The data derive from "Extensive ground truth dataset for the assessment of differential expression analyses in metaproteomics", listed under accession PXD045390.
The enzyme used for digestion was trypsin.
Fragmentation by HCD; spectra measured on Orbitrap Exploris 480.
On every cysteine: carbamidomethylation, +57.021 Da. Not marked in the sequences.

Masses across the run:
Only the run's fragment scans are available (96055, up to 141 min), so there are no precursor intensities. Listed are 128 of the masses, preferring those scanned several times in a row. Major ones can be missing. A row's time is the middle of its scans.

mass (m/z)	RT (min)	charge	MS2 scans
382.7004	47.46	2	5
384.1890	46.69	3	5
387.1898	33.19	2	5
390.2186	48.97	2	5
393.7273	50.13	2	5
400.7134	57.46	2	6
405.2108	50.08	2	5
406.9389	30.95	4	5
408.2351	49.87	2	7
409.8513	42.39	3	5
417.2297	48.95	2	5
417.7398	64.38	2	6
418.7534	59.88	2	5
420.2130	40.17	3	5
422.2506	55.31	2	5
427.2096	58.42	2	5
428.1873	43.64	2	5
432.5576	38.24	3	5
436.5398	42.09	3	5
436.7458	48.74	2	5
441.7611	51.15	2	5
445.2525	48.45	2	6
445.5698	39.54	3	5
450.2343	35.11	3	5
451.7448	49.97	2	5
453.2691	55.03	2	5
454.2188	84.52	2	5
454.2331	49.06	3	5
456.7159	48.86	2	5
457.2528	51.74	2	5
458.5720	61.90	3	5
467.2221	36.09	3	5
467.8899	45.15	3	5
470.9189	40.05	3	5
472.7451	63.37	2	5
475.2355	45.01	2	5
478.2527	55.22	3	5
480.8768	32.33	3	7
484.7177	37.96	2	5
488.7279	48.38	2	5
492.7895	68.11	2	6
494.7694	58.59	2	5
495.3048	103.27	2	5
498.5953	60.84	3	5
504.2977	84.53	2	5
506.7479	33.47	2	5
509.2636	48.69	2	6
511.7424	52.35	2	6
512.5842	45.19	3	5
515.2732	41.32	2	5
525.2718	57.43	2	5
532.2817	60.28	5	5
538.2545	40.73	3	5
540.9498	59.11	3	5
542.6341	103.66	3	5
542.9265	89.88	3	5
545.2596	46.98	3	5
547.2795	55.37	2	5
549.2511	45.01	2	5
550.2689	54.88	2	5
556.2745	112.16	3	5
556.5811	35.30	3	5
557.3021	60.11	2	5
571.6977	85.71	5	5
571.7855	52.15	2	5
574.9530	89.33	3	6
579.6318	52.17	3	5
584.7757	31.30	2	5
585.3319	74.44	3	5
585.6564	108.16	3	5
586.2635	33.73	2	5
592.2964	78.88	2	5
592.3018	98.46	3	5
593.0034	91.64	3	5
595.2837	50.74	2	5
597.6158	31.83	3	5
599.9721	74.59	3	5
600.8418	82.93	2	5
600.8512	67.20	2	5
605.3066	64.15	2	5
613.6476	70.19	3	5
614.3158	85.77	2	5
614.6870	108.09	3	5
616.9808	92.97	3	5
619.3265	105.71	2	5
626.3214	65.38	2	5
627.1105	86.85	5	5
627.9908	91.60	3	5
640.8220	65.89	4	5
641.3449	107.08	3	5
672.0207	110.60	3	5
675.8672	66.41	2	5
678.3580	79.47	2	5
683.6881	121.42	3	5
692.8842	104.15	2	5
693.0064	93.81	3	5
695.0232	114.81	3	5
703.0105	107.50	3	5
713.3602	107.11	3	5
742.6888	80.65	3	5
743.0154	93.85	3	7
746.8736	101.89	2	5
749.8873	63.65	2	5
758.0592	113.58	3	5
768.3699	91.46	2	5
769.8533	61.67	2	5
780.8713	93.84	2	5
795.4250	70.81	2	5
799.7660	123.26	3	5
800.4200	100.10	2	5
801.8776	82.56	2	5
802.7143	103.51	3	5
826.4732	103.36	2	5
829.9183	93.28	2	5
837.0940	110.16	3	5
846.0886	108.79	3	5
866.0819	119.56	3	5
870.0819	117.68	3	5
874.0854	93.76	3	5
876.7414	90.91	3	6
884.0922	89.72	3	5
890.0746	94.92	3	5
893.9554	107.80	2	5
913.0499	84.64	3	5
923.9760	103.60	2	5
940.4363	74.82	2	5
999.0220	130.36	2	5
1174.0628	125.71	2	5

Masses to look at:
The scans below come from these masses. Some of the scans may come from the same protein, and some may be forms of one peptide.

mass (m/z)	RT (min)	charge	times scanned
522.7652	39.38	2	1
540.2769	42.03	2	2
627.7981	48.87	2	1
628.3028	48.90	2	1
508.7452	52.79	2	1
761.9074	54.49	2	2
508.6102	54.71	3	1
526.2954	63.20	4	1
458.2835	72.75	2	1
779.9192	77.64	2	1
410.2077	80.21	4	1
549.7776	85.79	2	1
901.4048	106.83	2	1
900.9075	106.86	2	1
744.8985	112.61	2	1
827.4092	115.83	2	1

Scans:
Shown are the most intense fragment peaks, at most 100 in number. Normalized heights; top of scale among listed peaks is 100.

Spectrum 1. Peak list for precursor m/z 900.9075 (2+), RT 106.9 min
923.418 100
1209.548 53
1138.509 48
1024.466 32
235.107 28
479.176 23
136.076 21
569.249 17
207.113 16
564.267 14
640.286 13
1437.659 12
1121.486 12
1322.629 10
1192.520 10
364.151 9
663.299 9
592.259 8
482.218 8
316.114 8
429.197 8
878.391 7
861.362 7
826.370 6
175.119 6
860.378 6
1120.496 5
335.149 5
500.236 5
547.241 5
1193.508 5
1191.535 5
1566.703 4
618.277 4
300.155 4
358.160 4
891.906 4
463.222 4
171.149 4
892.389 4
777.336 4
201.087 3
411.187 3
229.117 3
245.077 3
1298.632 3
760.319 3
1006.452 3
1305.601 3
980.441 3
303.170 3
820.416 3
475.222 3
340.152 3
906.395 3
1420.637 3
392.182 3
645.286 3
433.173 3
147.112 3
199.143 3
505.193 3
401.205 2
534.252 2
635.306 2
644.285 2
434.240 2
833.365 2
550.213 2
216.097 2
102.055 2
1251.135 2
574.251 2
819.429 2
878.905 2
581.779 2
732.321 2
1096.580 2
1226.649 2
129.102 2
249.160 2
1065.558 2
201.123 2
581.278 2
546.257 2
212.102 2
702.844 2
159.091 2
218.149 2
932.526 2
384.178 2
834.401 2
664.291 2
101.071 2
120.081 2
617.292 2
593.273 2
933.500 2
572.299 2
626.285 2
What each peak is:
mz,ion
175.119,y1 +R
335.149,y2 +C
482.218,y3 +F
569.249,y4 +S
640.286,y5 +A
826.370,y6 +W
923.418,y7 +P
1024.466,y8 +T
1138.509,y9 +N
1209.548,y10 +A
1322.629,y11 +L
1437.659,y12 +D
1566.703,y13 +E
235.107,b2 +YA
364.151,b3 +E
479.176,b4 +D
592.259,b5 +L
663.299,b6 +A
777.336,b7 +N
878.391,b8 +T
906.395,y7-NH3
1006.452,y8-H2O
1120.496,y9-H2O
1121.486,y9-NH3
1191.535,y10-H2O
1192.520,y10-NH3
1305.601,y11-NH3
1420.637,y12-NH3
574.251,b5-H2O
645.286,b6-H2O
760.319,b7-NH3
860.378,b8-H2O
861.362,b8-NH3
207.113,a2
564.267,a5
635.306,a6
891.906,precursor-H2O²⁺
892.389,precursor-NH3²⁺
201.087,int(AE)
201.123,int(DL-CO)
216.097,int(NT)
229.117,int(DL)
245.077,int(ED)
300.155,int(DLA)
316.114,int(AED)
340.152,int(EDL-H2O)
358.160,int(EDL)
429.197,int(AEDL)
102.055,Imm-E
120.081,Imm-F
136.076,Imm-Y
159.091,Imm-W
Leading candidate: YAEDLANTPWASFCR
Posterior probability: 99%

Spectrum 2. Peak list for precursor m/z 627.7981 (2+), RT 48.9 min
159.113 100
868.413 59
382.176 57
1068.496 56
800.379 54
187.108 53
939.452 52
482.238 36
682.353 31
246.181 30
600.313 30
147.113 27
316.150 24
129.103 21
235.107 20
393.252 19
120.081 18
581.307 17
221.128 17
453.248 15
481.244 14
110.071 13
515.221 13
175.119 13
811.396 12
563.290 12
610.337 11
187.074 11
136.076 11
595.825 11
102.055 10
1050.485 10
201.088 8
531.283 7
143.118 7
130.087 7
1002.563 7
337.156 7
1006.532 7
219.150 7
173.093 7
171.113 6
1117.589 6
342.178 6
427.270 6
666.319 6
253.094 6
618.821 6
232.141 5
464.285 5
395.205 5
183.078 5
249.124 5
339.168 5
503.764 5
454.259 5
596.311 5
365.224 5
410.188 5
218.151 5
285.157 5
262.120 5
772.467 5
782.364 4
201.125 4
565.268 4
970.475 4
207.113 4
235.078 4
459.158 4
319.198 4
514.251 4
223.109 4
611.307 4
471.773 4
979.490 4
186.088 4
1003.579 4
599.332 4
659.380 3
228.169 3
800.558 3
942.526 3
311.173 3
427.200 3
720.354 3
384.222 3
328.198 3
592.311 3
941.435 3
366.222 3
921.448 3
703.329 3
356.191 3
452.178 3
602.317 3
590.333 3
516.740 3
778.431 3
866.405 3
What each peak is:
mz,ion
175.119,y1 +R
232.141,y2 +G
395.205,y3 +Y
482.238,y4 +S
581.307,y5 +V
682.353,y6 +T
811.396,y7 +E
868.413,y8 +G
939.452,y9 +A
1068.496,y10 +E
187.108,b2 +SV
316.150,b3 +E
563.290,y5-H2O
921.448,y9-H2O
1050.485,y10-H2O
159.113,a2
173.093,int(EA-CO)
183.078,int(EA-H2O)
201.088,int(EA)
201.125,int(TV)
102.055,Imm-E
136.076,Imm-Y
Leading candidate: SVEAGETVSYGR
Posterior probability: 99%
Likely also present: VANGLPPASDDAK [z=2] - y1 147.113, b2 171.113, y2 218.151, b3 285.157, b4 342.178, y7 703.329, y8 800.379

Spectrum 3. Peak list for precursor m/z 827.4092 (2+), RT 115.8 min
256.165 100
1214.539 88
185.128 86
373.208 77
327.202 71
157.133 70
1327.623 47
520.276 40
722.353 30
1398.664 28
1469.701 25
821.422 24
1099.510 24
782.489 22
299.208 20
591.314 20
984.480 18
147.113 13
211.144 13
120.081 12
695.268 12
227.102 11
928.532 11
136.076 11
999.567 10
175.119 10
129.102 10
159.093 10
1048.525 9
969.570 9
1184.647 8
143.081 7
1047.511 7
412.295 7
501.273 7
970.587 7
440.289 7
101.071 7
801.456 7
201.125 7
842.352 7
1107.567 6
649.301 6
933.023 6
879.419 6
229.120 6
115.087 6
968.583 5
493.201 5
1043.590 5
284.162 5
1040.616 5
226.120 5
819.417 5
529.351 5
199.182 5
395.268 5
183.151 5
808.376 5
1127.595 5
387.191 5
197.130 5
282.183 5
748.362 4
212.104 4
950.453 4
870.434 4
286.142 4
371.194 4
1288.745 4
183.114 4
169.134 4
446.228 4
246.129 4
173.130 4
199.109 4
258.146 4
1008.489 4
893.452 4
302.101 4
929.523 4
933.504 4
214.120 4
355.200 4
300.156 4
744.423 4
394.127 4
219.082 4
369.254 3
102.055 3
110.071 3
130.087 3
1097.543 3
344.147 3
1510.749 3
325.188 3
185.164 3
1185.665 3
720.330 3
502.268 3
What each peak is:
mz,ion
147.113,y1 +K
373.208,y3 +PE
520.276,y4 +F
591.314,y5 +A
722.353,y6 +M
821.422,y7 +V
984.480,y8 +Y
1099.510,y9 +D
1214.539,y10 +D
1327.623,y11 +I
1398.664,y12 +A
1469.701,y13 +A
185.128,b2 +AL
256.165,b3 +A
327.202,b4 +A
440.289,b5 +I
129.102,y1-H2O
130.087,y1-NH3
258.146,y2-H2O
355.200,y3-H2O
502.268,y4-H2O
157.133,a2
299.208,a4
412.295,a5
115.087,int(AA-CO)
143.081,int(AA)
199.109,int(PE-CO)
201.125,int(ID-CO)
227.102,int(PE)
229.120,int(ID)
300.156,int(AID)
344.147,int(IDD)
371.194,int(AAID)
394.127,int(DDY)
102.055,Imm-E
120.081,Imm-F
136.076,Imm-Y
Leading candidate: ALAAIDDYVMAFPEK
Posterior probability: 99%

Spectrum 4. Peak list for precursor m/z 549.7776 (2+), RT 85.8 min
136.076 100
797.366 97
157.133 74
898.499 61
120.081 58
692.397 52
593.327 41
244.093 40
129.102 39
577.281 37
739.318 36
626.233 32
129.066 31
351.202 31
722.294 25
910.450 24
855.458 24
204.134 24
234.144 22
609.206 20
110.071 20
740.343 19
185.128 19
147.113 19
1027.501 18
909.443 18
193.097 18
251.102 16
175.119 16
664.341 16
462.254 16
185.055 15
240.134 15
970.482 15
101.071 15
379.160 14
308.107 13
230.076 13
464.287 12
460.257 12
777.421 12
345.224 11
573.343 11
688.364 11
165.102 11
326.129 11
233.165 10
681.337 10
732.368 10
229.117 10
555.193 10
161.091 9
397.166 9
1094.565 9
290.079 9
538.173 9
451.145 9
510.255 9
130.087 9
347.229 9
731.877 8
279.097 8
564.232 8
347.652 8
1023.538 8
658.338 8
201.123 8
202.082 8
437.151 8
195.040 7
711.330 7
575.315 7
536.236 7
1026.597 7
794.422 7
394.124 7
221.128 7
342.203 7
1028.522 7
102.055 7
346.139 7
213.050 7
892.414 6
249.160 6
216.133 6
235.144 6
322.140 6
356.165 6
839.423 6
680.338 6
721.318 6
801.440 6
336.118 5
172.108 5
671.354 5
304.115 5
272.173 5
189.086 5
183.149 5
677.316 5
What each peak is:
mz,ion
147.113,y1 +K
204.134,y2 +G
351.202,y3 +F
464.287,y4 +L
593.327,y5 +E
692.397,y6 +V
855.458,y7 +Y
970.482,y8 +D
1027.501,y9 +G
129.066,b2 +AG
244.093,b3 +D
129.102,y1-H2O
130.087,y1-NH3
575.315,y5-H2O
101.071,a2
336.118,int(GDY)
342.203,int(VEL)
102.055,Imm-E
120.081,Imm-F
136.076,Imm-Y
Leading candidate: AGDYVELFGK
Posterior probability: 99%
Likely also present: DNGMHALIGYDDLSK [z=3] - b2 230.076, y2 234.144, y3 347.229, y4 462.254, y5 577.281, b6 626.233, b7 739.318, y6 740.343, y7 797.366, y8 910.450, y9 1023.538, y10 1094.565

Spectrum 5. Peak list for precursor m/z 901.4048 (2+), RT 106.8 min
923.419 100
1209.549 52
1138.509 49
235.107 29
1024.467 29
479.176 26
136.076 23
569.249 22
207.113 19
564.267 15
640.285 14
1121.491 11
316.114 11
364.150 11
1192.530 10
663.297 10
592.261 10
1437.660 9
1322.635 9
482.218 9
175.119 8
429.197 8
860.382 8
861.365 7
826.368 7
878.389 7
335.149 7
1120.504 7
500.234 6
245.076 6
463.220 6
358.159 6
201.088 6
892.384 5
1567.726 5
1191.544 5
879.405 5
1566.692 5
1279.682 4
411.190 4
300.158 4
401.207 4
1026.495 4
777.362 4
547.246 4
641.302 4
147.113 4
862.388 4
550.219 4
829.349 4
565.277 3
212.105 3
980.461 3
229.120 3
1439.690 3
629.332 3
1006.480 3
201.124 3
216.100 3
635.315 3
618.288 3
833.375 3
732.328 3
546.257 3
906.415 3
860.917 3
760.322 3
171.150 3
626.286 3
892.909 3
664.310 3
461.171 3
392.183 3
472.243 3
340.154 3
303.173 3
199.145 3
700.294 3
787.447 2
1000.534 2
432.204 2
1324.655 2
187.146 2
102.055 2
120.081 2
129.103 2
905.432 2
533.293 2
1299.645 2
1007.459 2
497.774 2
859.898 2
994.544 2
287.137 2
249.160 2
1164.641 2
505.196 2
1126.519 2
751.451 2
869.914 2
What each peak is:
mz,ion
175.119,y1 +R
335.149,y2 +C
482.218,y3 +F
569.249,y4 +S
640.285,y5 +A
826.368,y6 +W
923.419,y7 +P
1024.467,y8 +T
1138.509,y9 +N
1209.549,y10 +A
1322.635,y11 +L
1437.660,y12 +D
1566.692,y13 +E
235.107,b2 +YA
364.150,b3 +E
479.176,b4 +D
592.261,b5 +L
663.297,b6 +A
878.389,b8 +NT
1120.504,y9-H2O
1121.491,y9-NH3
1191.544,y10-H2O
1192.530,y10-NH3
461.171,b4-H2O
860.382,b8-H2O
861.365,b8-NH3
207.113,a2
564.267,a5
892.384,precursor-NH3²⁺
201.088,int(AE)
201.124,int(DL-CO)
216.100,int(NT)
229.120,int(DL)
245.076,int(ED)
287.137,int(ANT)
316.114,int(AED)
358.159,int(EDL)
429.197,int(AEDL)
102.055,Imm-E
120.081,Imm-F
136.076,Imm-Y
Leading candidate: YAEDLANTPWASFCR at M+1
Posterior probability: 99%

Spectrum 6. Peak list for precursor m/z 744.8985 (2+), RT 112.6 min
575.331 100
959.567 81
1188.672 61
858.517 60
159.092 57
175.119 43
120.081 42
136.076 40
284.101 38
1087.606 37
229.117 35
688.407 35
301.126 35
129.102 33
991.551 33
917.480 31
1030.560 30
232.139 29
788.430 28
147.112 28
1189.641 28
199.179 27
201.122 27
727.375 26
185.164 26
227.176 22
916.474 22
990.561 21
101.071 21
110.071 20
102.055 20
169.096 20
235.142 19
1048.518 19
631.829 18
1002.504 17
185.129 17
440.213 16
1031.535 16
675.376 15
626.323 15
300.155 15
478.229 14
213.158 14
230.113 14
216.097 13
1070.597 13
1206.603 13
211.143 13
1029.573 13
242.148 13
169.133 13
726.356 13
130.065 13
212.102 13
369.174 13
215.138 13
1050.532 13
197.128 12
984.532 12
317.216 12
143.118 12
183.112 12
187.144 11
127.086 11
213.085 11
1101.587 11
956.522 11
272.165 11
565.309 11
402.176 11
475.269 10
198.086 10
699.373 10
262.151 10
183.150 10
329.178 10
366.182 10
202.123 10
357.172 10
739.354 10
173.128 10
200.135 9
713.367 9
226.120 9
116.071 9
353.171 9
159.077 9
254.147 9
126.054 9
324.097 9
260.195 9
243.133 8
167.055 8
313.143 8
What each peak is:
mz,ion
175.119,y1 +R
232.139,y2 +G
575.331,y5 +PFV
688.407,y6 +L
858.517,y8 +GL
959.567,y9 +T
1087.606,y10 +Q
1188.672,y11 +T
301.126,b2 +WN
402.176,b3 +T
1070.597,y10-NH3
284.101,b2-NH3
101.071,Imm-Q
120.081,Imm-F
159.092,Imm-W
Leading candidate: WNTQTGLLPFVGR
Posterior probability: 99%

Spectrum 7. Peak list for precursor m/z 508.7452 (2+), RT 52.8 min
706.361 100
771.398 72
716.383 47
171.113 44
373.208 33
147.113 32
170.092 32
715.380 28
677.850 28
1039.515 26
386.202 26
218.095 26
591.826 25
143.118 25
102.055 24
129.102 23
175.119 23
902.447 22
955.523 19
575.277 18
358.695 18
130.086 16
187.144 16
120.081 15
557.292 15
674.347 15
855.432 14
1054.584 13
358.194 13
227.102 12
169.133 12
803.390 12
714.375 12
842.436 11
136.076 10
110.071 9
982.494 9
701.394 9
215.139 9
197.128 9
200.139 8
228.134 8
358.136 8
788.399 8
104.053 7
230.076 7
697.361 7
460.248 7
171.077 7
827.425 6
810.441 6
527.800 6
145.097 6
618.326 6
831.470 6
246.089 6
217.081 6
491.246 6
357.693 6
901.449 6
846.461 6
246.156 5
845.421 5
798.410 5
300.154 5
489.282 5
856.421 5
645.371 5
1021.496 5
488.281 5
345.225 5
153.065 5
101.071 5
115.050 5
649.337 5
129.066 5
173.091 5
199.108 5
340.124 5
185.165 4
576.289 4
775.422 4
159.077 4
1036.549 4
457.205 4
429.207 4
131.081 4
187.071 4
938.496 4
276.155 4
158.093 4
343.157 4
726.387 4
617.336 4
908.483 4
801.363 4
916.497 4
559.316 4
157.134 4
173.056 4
What each peak is:
mz,ion
175.119,y1 +R
246.156,y2 +A
345.225,y3 +V
460.248,y4 +D
575.277,y5 +D
674.347,y6 +V
771.398,y7 +P
386.202,y7²⁺
902.447,y8 +M
246.089,b2 +NM
158.093,y1-NH3
218.095,a2
104.053,Imm-M
Leading candidate: NMPVDDVAR
Posterior probability: 99%

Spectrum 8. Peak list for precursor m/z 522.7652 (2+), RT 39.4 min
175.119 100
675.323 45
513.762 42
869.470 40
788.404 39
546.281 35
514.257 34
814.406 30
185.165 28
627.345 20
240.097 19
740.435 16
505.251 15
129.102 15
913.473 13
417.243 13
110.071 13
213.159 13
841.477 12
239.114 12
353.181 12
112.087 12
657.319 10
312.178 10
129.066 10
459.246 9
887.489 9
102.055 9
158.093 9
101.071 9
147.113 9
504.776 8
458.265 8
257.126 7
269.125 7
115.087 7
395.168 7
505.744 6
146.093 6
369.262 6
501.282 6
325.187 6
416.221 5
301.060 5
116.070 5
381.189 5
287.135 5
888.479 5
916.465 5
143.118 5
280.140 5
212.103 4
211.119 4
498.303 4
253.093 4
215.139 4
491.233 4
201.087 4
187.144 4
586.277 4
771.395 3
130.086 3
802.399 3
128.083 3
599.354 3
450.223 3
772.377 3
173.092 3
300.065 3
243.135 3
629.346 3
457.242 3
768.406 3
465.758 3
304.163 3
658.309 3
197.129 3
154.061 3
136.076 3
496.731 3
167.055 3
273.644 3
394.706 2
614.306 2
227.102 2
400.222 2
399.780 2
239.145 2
What each peak is:
mz,ion
175.119,y1 +R
312.178,y2 +H
459.246,y3 +F
546.281,y4 +S
273.644,y4²⁺
675.323,y5 +E
788.404,y6 +L
394.706,y6²⁺
916.465,y7 +Q
257.126,b2 +QQ
586.277,b5 +LES
158.093,y1-NH3
657.319,y5-H2O
450.223,y7-NH3²⁺
239.114,b2-H2O
240.097,b2-NH3
353.181,b3-NH3
101.071,a1
513.762,precursor-H2O²⁺
514.257,precursor-NH3²⁺
215.139,int(LE-CO)
243.135,int(LE)
102.055,Imm-E
110.071,Imm-H
112.087,Imm-R-NH3
Leading candidate: QQLESFHR
Posterior probability: 99%

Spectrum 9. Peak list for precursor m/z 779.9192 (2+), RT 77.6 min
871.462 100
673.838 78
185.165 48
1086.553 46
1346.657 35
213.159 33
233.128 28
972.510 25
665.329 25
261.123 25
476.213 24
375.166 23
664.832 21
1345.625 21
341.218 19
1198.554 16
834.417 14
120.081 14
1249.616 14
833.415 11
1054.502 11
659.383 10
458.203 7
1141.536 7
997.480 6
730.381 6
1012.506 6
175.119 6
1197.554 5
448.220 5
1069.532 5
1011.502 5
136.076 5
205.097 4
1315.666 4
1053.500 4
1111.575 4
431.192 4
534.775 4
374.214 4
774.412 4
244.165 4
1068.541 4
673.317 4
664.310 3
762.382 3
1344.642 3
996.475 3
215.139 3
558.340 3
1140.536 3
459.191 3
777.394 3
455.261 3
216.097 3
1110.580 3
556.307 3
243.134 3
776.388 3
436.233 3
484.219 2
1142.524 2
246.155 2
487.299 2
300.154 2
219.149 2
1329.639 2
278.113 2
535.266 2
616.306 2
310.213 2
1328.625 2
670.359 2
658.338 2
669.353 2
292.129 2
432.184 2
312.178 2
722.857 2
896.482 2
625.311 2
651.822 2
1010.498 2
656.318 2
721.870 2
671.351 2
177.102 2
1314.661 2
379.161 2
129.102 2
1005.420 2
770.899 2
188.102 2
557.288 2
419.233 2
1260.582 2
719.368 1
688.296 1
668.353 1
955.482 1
What each peak is:
mz,ion
175.119,y1 +R
246.155,y2 +A
374.214,y3 +Q
487.299,y4 +L
558.340,y5 +A
659.383,y6 +T
774.412,y7 +D
871.462,y8 +P
436.233,y8²⁺
972.510,y9 +T
1086.553,y10 +N
1249.616,y11 +Y
625.311,y11²⁺
1346.657,y12 +P
673.838,y12²⁺
730.381,y13²⁺ +L
213.159,b2 +VL
310.213,b3 +P
955.482,y9-NH3
1068.541,y10-H2O
1069.532,y10-NH3
534.775,y10-H2O²⁺
535.266,y10-NH3²⁺
616.306,y11-H2O²⁺
1329.639,y12-NH3
664.832,y12-H2O²⁺
665.329,y12-NH3²⁺
721.870,y13-NH3²⁺
455.261,b4-H2O
670.359,b6-H2O
185.165,a2
188.102,int(NT-CO)
216.097,int(NT)
233.128,int(PY-CO)
261.123,int(PY)
278.113,int(YN)
375.166,int(PYN)
379.161,int(YNT)
476.213,int(PYNT)
688.296,int(PYNTPD)
136.076,Imm-Y
Leading candidate: VLPYNTPDTALQAR
Posterior probability: 99%
Likely also present: IVFGSGYGGYTNPPK [z=2] - y2 244.165, y3 341.218, y5 556.307, y6 719.368, y7 776.388, y8 833.415, y9 996.475, y10 1053.500, y11 1140.536, y12 1197.554

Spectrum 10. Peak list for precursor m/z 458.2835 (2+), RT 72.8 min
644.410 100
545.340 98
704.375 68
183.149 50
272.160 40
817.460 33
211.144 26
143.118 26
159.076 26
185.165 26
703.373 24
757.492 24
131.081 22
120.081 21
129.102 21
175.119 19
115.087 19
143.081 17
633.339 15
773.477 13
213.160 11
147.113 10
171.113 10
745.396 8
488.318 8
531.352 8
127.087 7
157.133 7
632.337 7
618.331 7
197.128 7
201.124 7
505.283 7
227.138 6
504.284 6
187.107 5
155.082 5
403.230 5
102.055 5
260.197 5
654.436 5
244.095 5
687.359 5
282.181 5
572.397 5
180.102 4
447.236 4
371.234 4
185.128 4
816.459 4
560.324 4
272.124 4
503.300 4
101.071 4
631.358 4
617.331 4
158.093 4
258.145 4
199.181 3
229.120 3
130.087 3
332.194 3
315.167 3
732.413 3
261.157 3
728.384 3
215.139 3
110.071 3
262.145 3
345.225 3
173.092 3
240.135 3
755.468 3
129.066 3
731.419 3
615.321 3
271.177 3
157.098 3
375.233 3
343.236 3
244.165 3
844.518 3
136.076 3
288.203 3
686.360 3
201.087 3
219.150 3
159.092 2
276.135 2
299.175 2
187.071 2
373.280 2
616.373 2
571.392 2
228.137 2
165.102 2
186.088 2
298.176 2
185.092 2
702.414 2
What each peak is: none made
Leading candidate: unidentified
Part of the spectrum fits: AAEISAILK [z=2] - b2 143.081, y1 147.113, y2 260.197, b3 272.124, y3 373.280, y5 531.352, y7 773.477, y8 844.518

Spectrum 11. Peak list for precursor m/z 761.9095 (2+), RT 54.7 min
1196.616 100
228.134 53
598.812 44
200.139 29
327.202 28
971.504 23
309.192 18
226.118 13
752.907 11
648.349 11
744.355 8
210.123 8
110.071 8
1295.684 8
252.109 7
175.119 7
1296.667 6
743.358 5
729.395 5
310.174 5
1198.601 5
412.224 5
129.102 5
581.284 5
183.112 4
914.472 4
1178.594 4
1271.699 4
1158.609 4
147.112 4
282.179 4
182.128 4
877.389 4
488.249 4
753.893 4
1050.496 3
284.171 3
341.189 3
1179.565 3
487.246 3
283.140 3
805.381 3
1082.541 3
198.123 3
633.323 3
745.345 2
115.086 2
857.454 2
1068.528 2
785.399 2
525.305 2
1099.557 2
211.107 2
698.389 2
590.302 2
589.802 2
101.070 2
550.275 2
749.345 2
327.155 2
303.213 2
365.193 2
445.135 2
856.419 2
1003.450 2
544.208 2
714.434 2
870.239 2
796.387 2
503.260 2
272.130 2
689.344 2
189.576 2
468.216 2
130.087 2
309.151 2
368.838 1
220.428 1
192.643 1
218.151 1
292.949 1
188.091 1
What each peak is:
mz,ion
147.112,y1 +K
284.171,y2 +H
341.189,y3 +G
412.224,y4 +A
525.305,y5 +I
729.395,y7 +GF
857.454,y8 +Q
914.472,y9 +G
971.504,y10 +G
1099.557,y11 +Q
550.275,y11²⁺
1196.616,y12 +P
598.812,y12²⁺
1295.684,y13 +V
648.349,y13²⁺
228.134,b2 +QV
327.202,b3 +V
129.102,y1-H2O
130.087,y1-NH3
1082.541,y11-NH3
1179.565,y12-NH3
590.302,y12-NH3²⁺
210.123,b2-H2O
211.107,b2-NH3
309.192,b3-H2O
310.174,b3-NH3
101.070,a1
200.139,a2
752.907,precursor-H2O²⁺
198.123,int(PQ-CO)
226.118,int(PQ)
283.140,int(PQG)
468.216,int(PQGGQ)
110.071,Imm-H
Leading candidate: QVVPQGGQGFIAGHK
Posterior probability: 99%

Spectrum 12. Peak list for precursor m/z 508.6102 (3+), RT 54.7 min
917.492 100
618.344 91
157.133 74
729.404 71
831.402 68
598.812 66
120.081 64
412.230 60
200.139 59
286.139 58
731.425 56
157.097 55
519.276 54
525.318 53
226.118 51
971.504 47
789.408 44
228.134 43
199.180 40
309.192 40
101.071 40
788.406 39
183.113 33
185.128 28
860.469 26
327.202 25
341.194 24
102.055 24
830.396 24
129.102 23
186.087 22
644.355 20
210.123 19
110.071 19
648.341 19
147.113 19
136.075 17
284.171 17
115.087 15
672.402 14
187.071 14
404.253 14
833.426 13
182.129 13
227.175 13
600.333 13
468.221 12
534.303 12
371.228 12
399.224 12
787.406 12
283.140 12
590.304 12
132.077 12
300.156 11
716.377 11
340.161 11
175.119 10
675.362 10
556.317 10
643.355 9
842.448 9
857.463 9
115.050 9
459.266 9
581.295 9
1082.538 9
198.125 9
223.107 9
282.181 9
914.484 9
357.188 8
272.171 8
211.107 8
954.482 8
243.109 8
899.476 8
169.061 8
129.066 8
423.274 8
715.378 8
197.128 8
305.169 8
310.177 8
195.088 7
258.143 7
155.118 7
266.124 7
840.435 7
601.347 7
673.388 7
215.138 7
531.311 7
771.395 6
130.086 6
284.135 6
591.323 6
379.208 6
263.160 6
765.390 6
What each peak is:
mz,ion
147.113,y1 +K
284.171,y2 +H
341.194,y3 +G
412.230,y4 +A
525.318,y5 +I
263.160,y5²⁺
729.404,y7 +GF
857.463,y8 +Q
914.484,y9 +G
971.504,y10 +G
598.812,y12²⁺ +PQ
648.341,y13²⁺ +V
228.134,b2 +QV
327.202,b3 +V
129.102,y1-H2O
130.086,y1-NH3
840.435,y8-NH3
954.482,y10-NH3
1082.538,y11-NH3
590.304,y12-NH3²⁺
210.123,b2-H2O
211.107,b2-NH3
309.192,b3-H2O
310.177,b3-NH3
534.303,b5-H2O
591.323,b6-H2O
833.426,b9-H2O
101.071,a1
200.139,a2
243.109,int(QGG)
266.124,int(AGH)
283.140,int(PQG)
340.161,int(PQGG)
379.208,int(IAGH)
468.221,int(PQGGQ)
110.071,Imm-H
120.081,Imm-F
Leading candidate: QVVPQGGQGFIAGHK at M+1
Posterior probability: 99%

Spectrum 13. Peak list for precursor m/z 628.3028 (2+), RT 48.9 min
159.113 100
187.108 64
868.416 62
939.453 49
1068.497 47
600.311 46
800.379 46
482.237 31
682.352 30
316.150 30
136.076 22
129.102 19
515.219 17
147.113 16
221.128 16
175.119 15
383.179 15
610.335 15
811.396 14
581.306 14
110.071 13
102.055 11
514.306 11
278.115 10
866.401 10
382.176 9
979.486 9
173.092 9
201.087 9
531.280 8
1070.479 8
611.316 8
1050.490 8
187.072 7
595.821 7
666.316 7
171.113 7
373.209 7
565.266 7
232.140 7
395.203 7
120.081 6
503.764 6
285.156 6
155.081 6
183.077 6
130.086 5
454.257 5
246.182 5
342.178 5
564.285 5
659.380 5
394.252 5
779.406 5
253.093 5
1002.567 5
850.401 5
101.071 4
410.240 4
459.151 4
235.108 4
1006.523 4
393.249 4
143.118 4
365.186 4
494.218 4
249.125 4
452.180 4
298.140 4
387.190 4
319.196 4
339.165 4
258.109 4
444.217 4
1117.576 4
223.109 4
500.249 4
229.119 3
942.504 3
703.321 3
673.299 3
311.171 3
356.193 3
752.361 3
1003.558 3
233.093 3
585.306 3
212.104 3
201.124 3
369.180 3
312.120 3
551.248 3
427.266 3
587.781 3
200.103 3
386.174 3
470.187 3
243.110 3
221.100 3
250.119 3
What each peak is:
mz,ion
175.119,y1 +R
232.140,y2 +G
395.203,y3 +Y
482.237,y4 +S
581.306,y5 +V
682.352,y6 +T
811.396,y7 +E
868.416,y8 +G
939.453,y9 +A
1068.497,y10 +E
187.108,b2 +SV
316.150,b3 +E
387.190,b4 +A
850.401,y8-H2O
1050.490,y10-H2O
298.140,b3-H2O
369.180,b4-H2O
159.113,a2
173.092,int(EA-CO)
183.077,int(EA-H2O)
187.072,int(GE)
201.087,int(EA)
201.124,int(TV)
229.119,int(VE)
258.109,int(EAG)
102.055,Imm-E
136.076,Imm-Y
Leading candidate: SVEAGETVSYGR at M+1
Posterior probability: 99%

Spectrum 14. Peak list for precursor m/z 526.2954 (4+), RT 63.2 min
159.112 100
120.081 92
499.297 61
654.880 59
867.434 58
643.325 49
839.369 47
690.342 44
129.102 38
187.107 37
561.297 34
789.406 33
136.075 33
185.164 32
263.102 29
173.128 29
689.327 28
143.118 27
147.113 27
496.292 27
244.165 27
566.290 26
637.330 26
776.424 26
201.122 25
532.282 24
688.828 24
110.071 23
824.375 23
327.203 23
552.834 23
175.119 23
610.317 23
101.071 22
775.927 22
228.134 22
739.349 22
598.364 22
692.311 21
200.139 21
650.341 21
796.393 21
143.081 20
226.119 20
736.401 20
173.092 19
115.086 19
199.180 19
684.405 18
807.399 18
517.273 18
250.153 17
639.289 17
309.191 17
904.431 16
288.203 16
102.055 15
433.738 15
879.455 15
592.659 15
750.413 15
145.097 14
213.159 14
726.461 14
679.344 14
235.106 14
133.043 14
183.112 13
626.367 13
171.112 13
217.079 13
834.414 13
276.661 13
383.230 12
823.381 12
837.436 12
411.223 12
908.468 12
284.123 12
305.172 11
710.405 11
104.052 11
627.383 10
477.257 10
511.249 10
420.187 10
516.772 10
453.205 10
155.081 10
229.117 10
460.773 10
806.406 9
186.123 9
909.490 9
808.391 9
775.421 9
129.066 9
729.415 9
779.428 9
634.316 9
Compared with scan 11, the neutral mass is about 579.35 Da heavier. Shared peaks include that scan's b2 and b3. Moved by the same mass: scan 11's y1 to 726.461 (y7 here).
What each peak is:
mz,ion
175.119,y1 +R
499.297,y5
250.153,y5²⁺
598.364,y6 +V
726.461,y7 +K
460.773,y9²⁺ +GH
496.292,y10²⁺ +A
552.834,y11²⁺ +I
626.367,y12²⁺ +F
654.880,y13²⁺ +G
775.927,y16²⁺ +GGQ
592.659,y18³⁺ +PQ
228.134,b2 +QV
327.203,b3 +V
309.191,b3-H2O
834.414,b9-NH3
101.071,a1
200.139,a2
110.071,Imm-H
120.081,Imm-F
776.424,y16²⁺ M+1
Leading candidate: QVVPQGGQGFIAGHKVPVAGR
Posterior probability: 99%
Likely also present: SVAWVSNYK [z=2] - y1 147.113, b2 187.107, y4 511.249, y5 610.317, y6 796.393, y7 867.434

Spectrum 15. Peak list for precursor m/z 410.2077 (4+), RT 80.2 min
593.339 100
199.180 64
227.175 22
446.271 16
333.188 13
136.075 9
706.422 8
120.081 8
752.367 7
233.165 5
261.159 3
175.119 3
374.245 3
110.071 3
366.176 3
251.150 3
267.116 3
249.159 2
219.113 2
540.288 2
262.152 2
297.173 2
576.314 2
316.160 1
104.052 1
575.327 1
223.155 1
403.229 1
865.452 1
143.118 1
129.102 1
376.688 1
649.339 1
What each peak is:
mz,ion
175.119,y1 +R
403.229,y3 +VE
540.288,y4 +H
219.113,y5³⁺ +D
752.367,y6 +P
376.688,y6²⁺
865.452,y7 +I
249.159,a2
104.052,Imm-M
110.071,Imm-H
136.075,Imm-Y
Leading candidate: LYMDLHIPDHVER
Posterior probability: 90%
Likely also present: LIFLASR [z=2] - b2 227.175, y2 262.152, y3 333.188, b3 374.245, y4 446.271, y5 593.339, y6 706.422

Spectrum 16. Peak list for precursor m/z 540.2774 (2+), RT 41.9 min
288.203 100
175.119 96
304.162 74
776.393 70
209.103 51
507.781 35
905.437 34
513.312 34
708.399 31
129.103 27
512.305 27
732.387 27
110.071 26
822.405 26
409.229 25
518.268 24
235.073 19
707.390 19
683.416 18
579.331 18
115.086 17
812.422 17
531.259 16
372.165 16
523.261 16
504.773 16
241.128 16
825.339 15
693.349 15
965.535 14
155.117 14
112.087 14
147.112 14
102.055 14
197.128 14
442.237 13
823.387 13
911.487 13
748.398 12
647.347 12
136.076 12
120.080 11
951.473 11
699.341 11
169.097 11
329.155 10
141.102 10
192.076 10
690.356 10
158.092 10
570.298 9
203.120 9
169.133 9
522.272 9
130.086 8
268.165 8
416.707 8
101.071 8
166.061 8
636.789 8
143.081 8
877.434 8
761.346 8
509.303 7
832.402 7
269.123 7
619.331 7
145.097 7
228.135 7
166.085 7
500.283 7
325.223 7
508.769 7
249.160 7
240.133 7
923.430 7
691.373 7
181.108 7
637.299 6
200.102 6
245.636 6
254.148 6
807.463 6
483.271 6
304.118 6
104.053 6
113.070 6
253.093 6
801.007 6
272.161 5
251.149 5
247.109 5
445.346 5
What each peak is:
mz,ion
175.119,y1 +R
304.162,y2 +E
822.405,y6
500.283,b4
647.347,b5 +F
776.393,b6 +E
905.437,b7 +E
158.092,y1-NH3
241.128,b2-NH3
748.398,a6
102.055,Imm-E
112.087,Imm-R-NH3
120.080,Imm-F
Leading candidate: TREIFEER
Posterior probability: 99%

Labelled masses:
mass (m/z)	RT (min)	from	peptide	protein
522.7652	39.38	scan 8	QQLESFHR	Alanine racemase (Q1MJ15)
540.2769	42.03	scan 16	TREIFEER	lpcA
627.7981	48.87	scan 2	SVEAGETVSYGR	Alanine racemase (Q1MJ15)
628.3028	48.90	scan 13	SVEAGETVSYGR at M+1	Alanine racemase (Q1MJ15)
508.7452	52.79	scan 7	NMPVDDVAR	Alanine racemase (Q1MJ15)
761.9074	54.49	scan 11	QVVPQGGQGFIAGHK	Alanine racemase (Q1MJ15)
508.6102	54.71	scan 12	QVVPQGGQGFIAGHK at M+1	Alanine racemase (Q1MJ15)
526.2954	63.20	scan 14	QVVPQGGQGFIAGHKVPVAGR	Alanine racemase (Q1MJ15)
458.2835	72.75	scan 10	no label	-
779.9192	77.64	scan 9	VLPYNTPDTALQAR	lpcA
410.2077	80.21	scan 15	LYMDLHIPDHVER	lpcA
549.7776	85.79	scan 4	AGDYVELFGK	Alanine racemase (Q1MJ15)
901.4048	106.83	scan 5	YAEDLANTPWASFCR at M+1	lpcA
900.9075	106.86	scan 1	YAEDLANTPWASFCR	lpcA
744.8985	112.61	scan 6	WNTQTGLLPFVGR	lpcA
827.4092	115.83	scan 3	ALAAIDDYVMAFPEK	lpcA

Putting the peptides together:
- Scans 1, 3, 5, 6, 9, 15 and 16: 6 peptides of Galactosyl transferase (lpcA, Q1MDP9, Rhizobium johnstonii). These scans cover residues 91-104, 115-127, 153-167, 205-212, 239-251 and 279-293 of its 328 residues.
- Scans 2, 4, 7, 8, 11, 12, 13 and 14: 6 peptides of Alanine racemase (RL1550, Q1MJ15, Rhizobium johnstonii). These scans cover residues 191-198, 261-272, 306-326 and 346-364 of its 389 residues.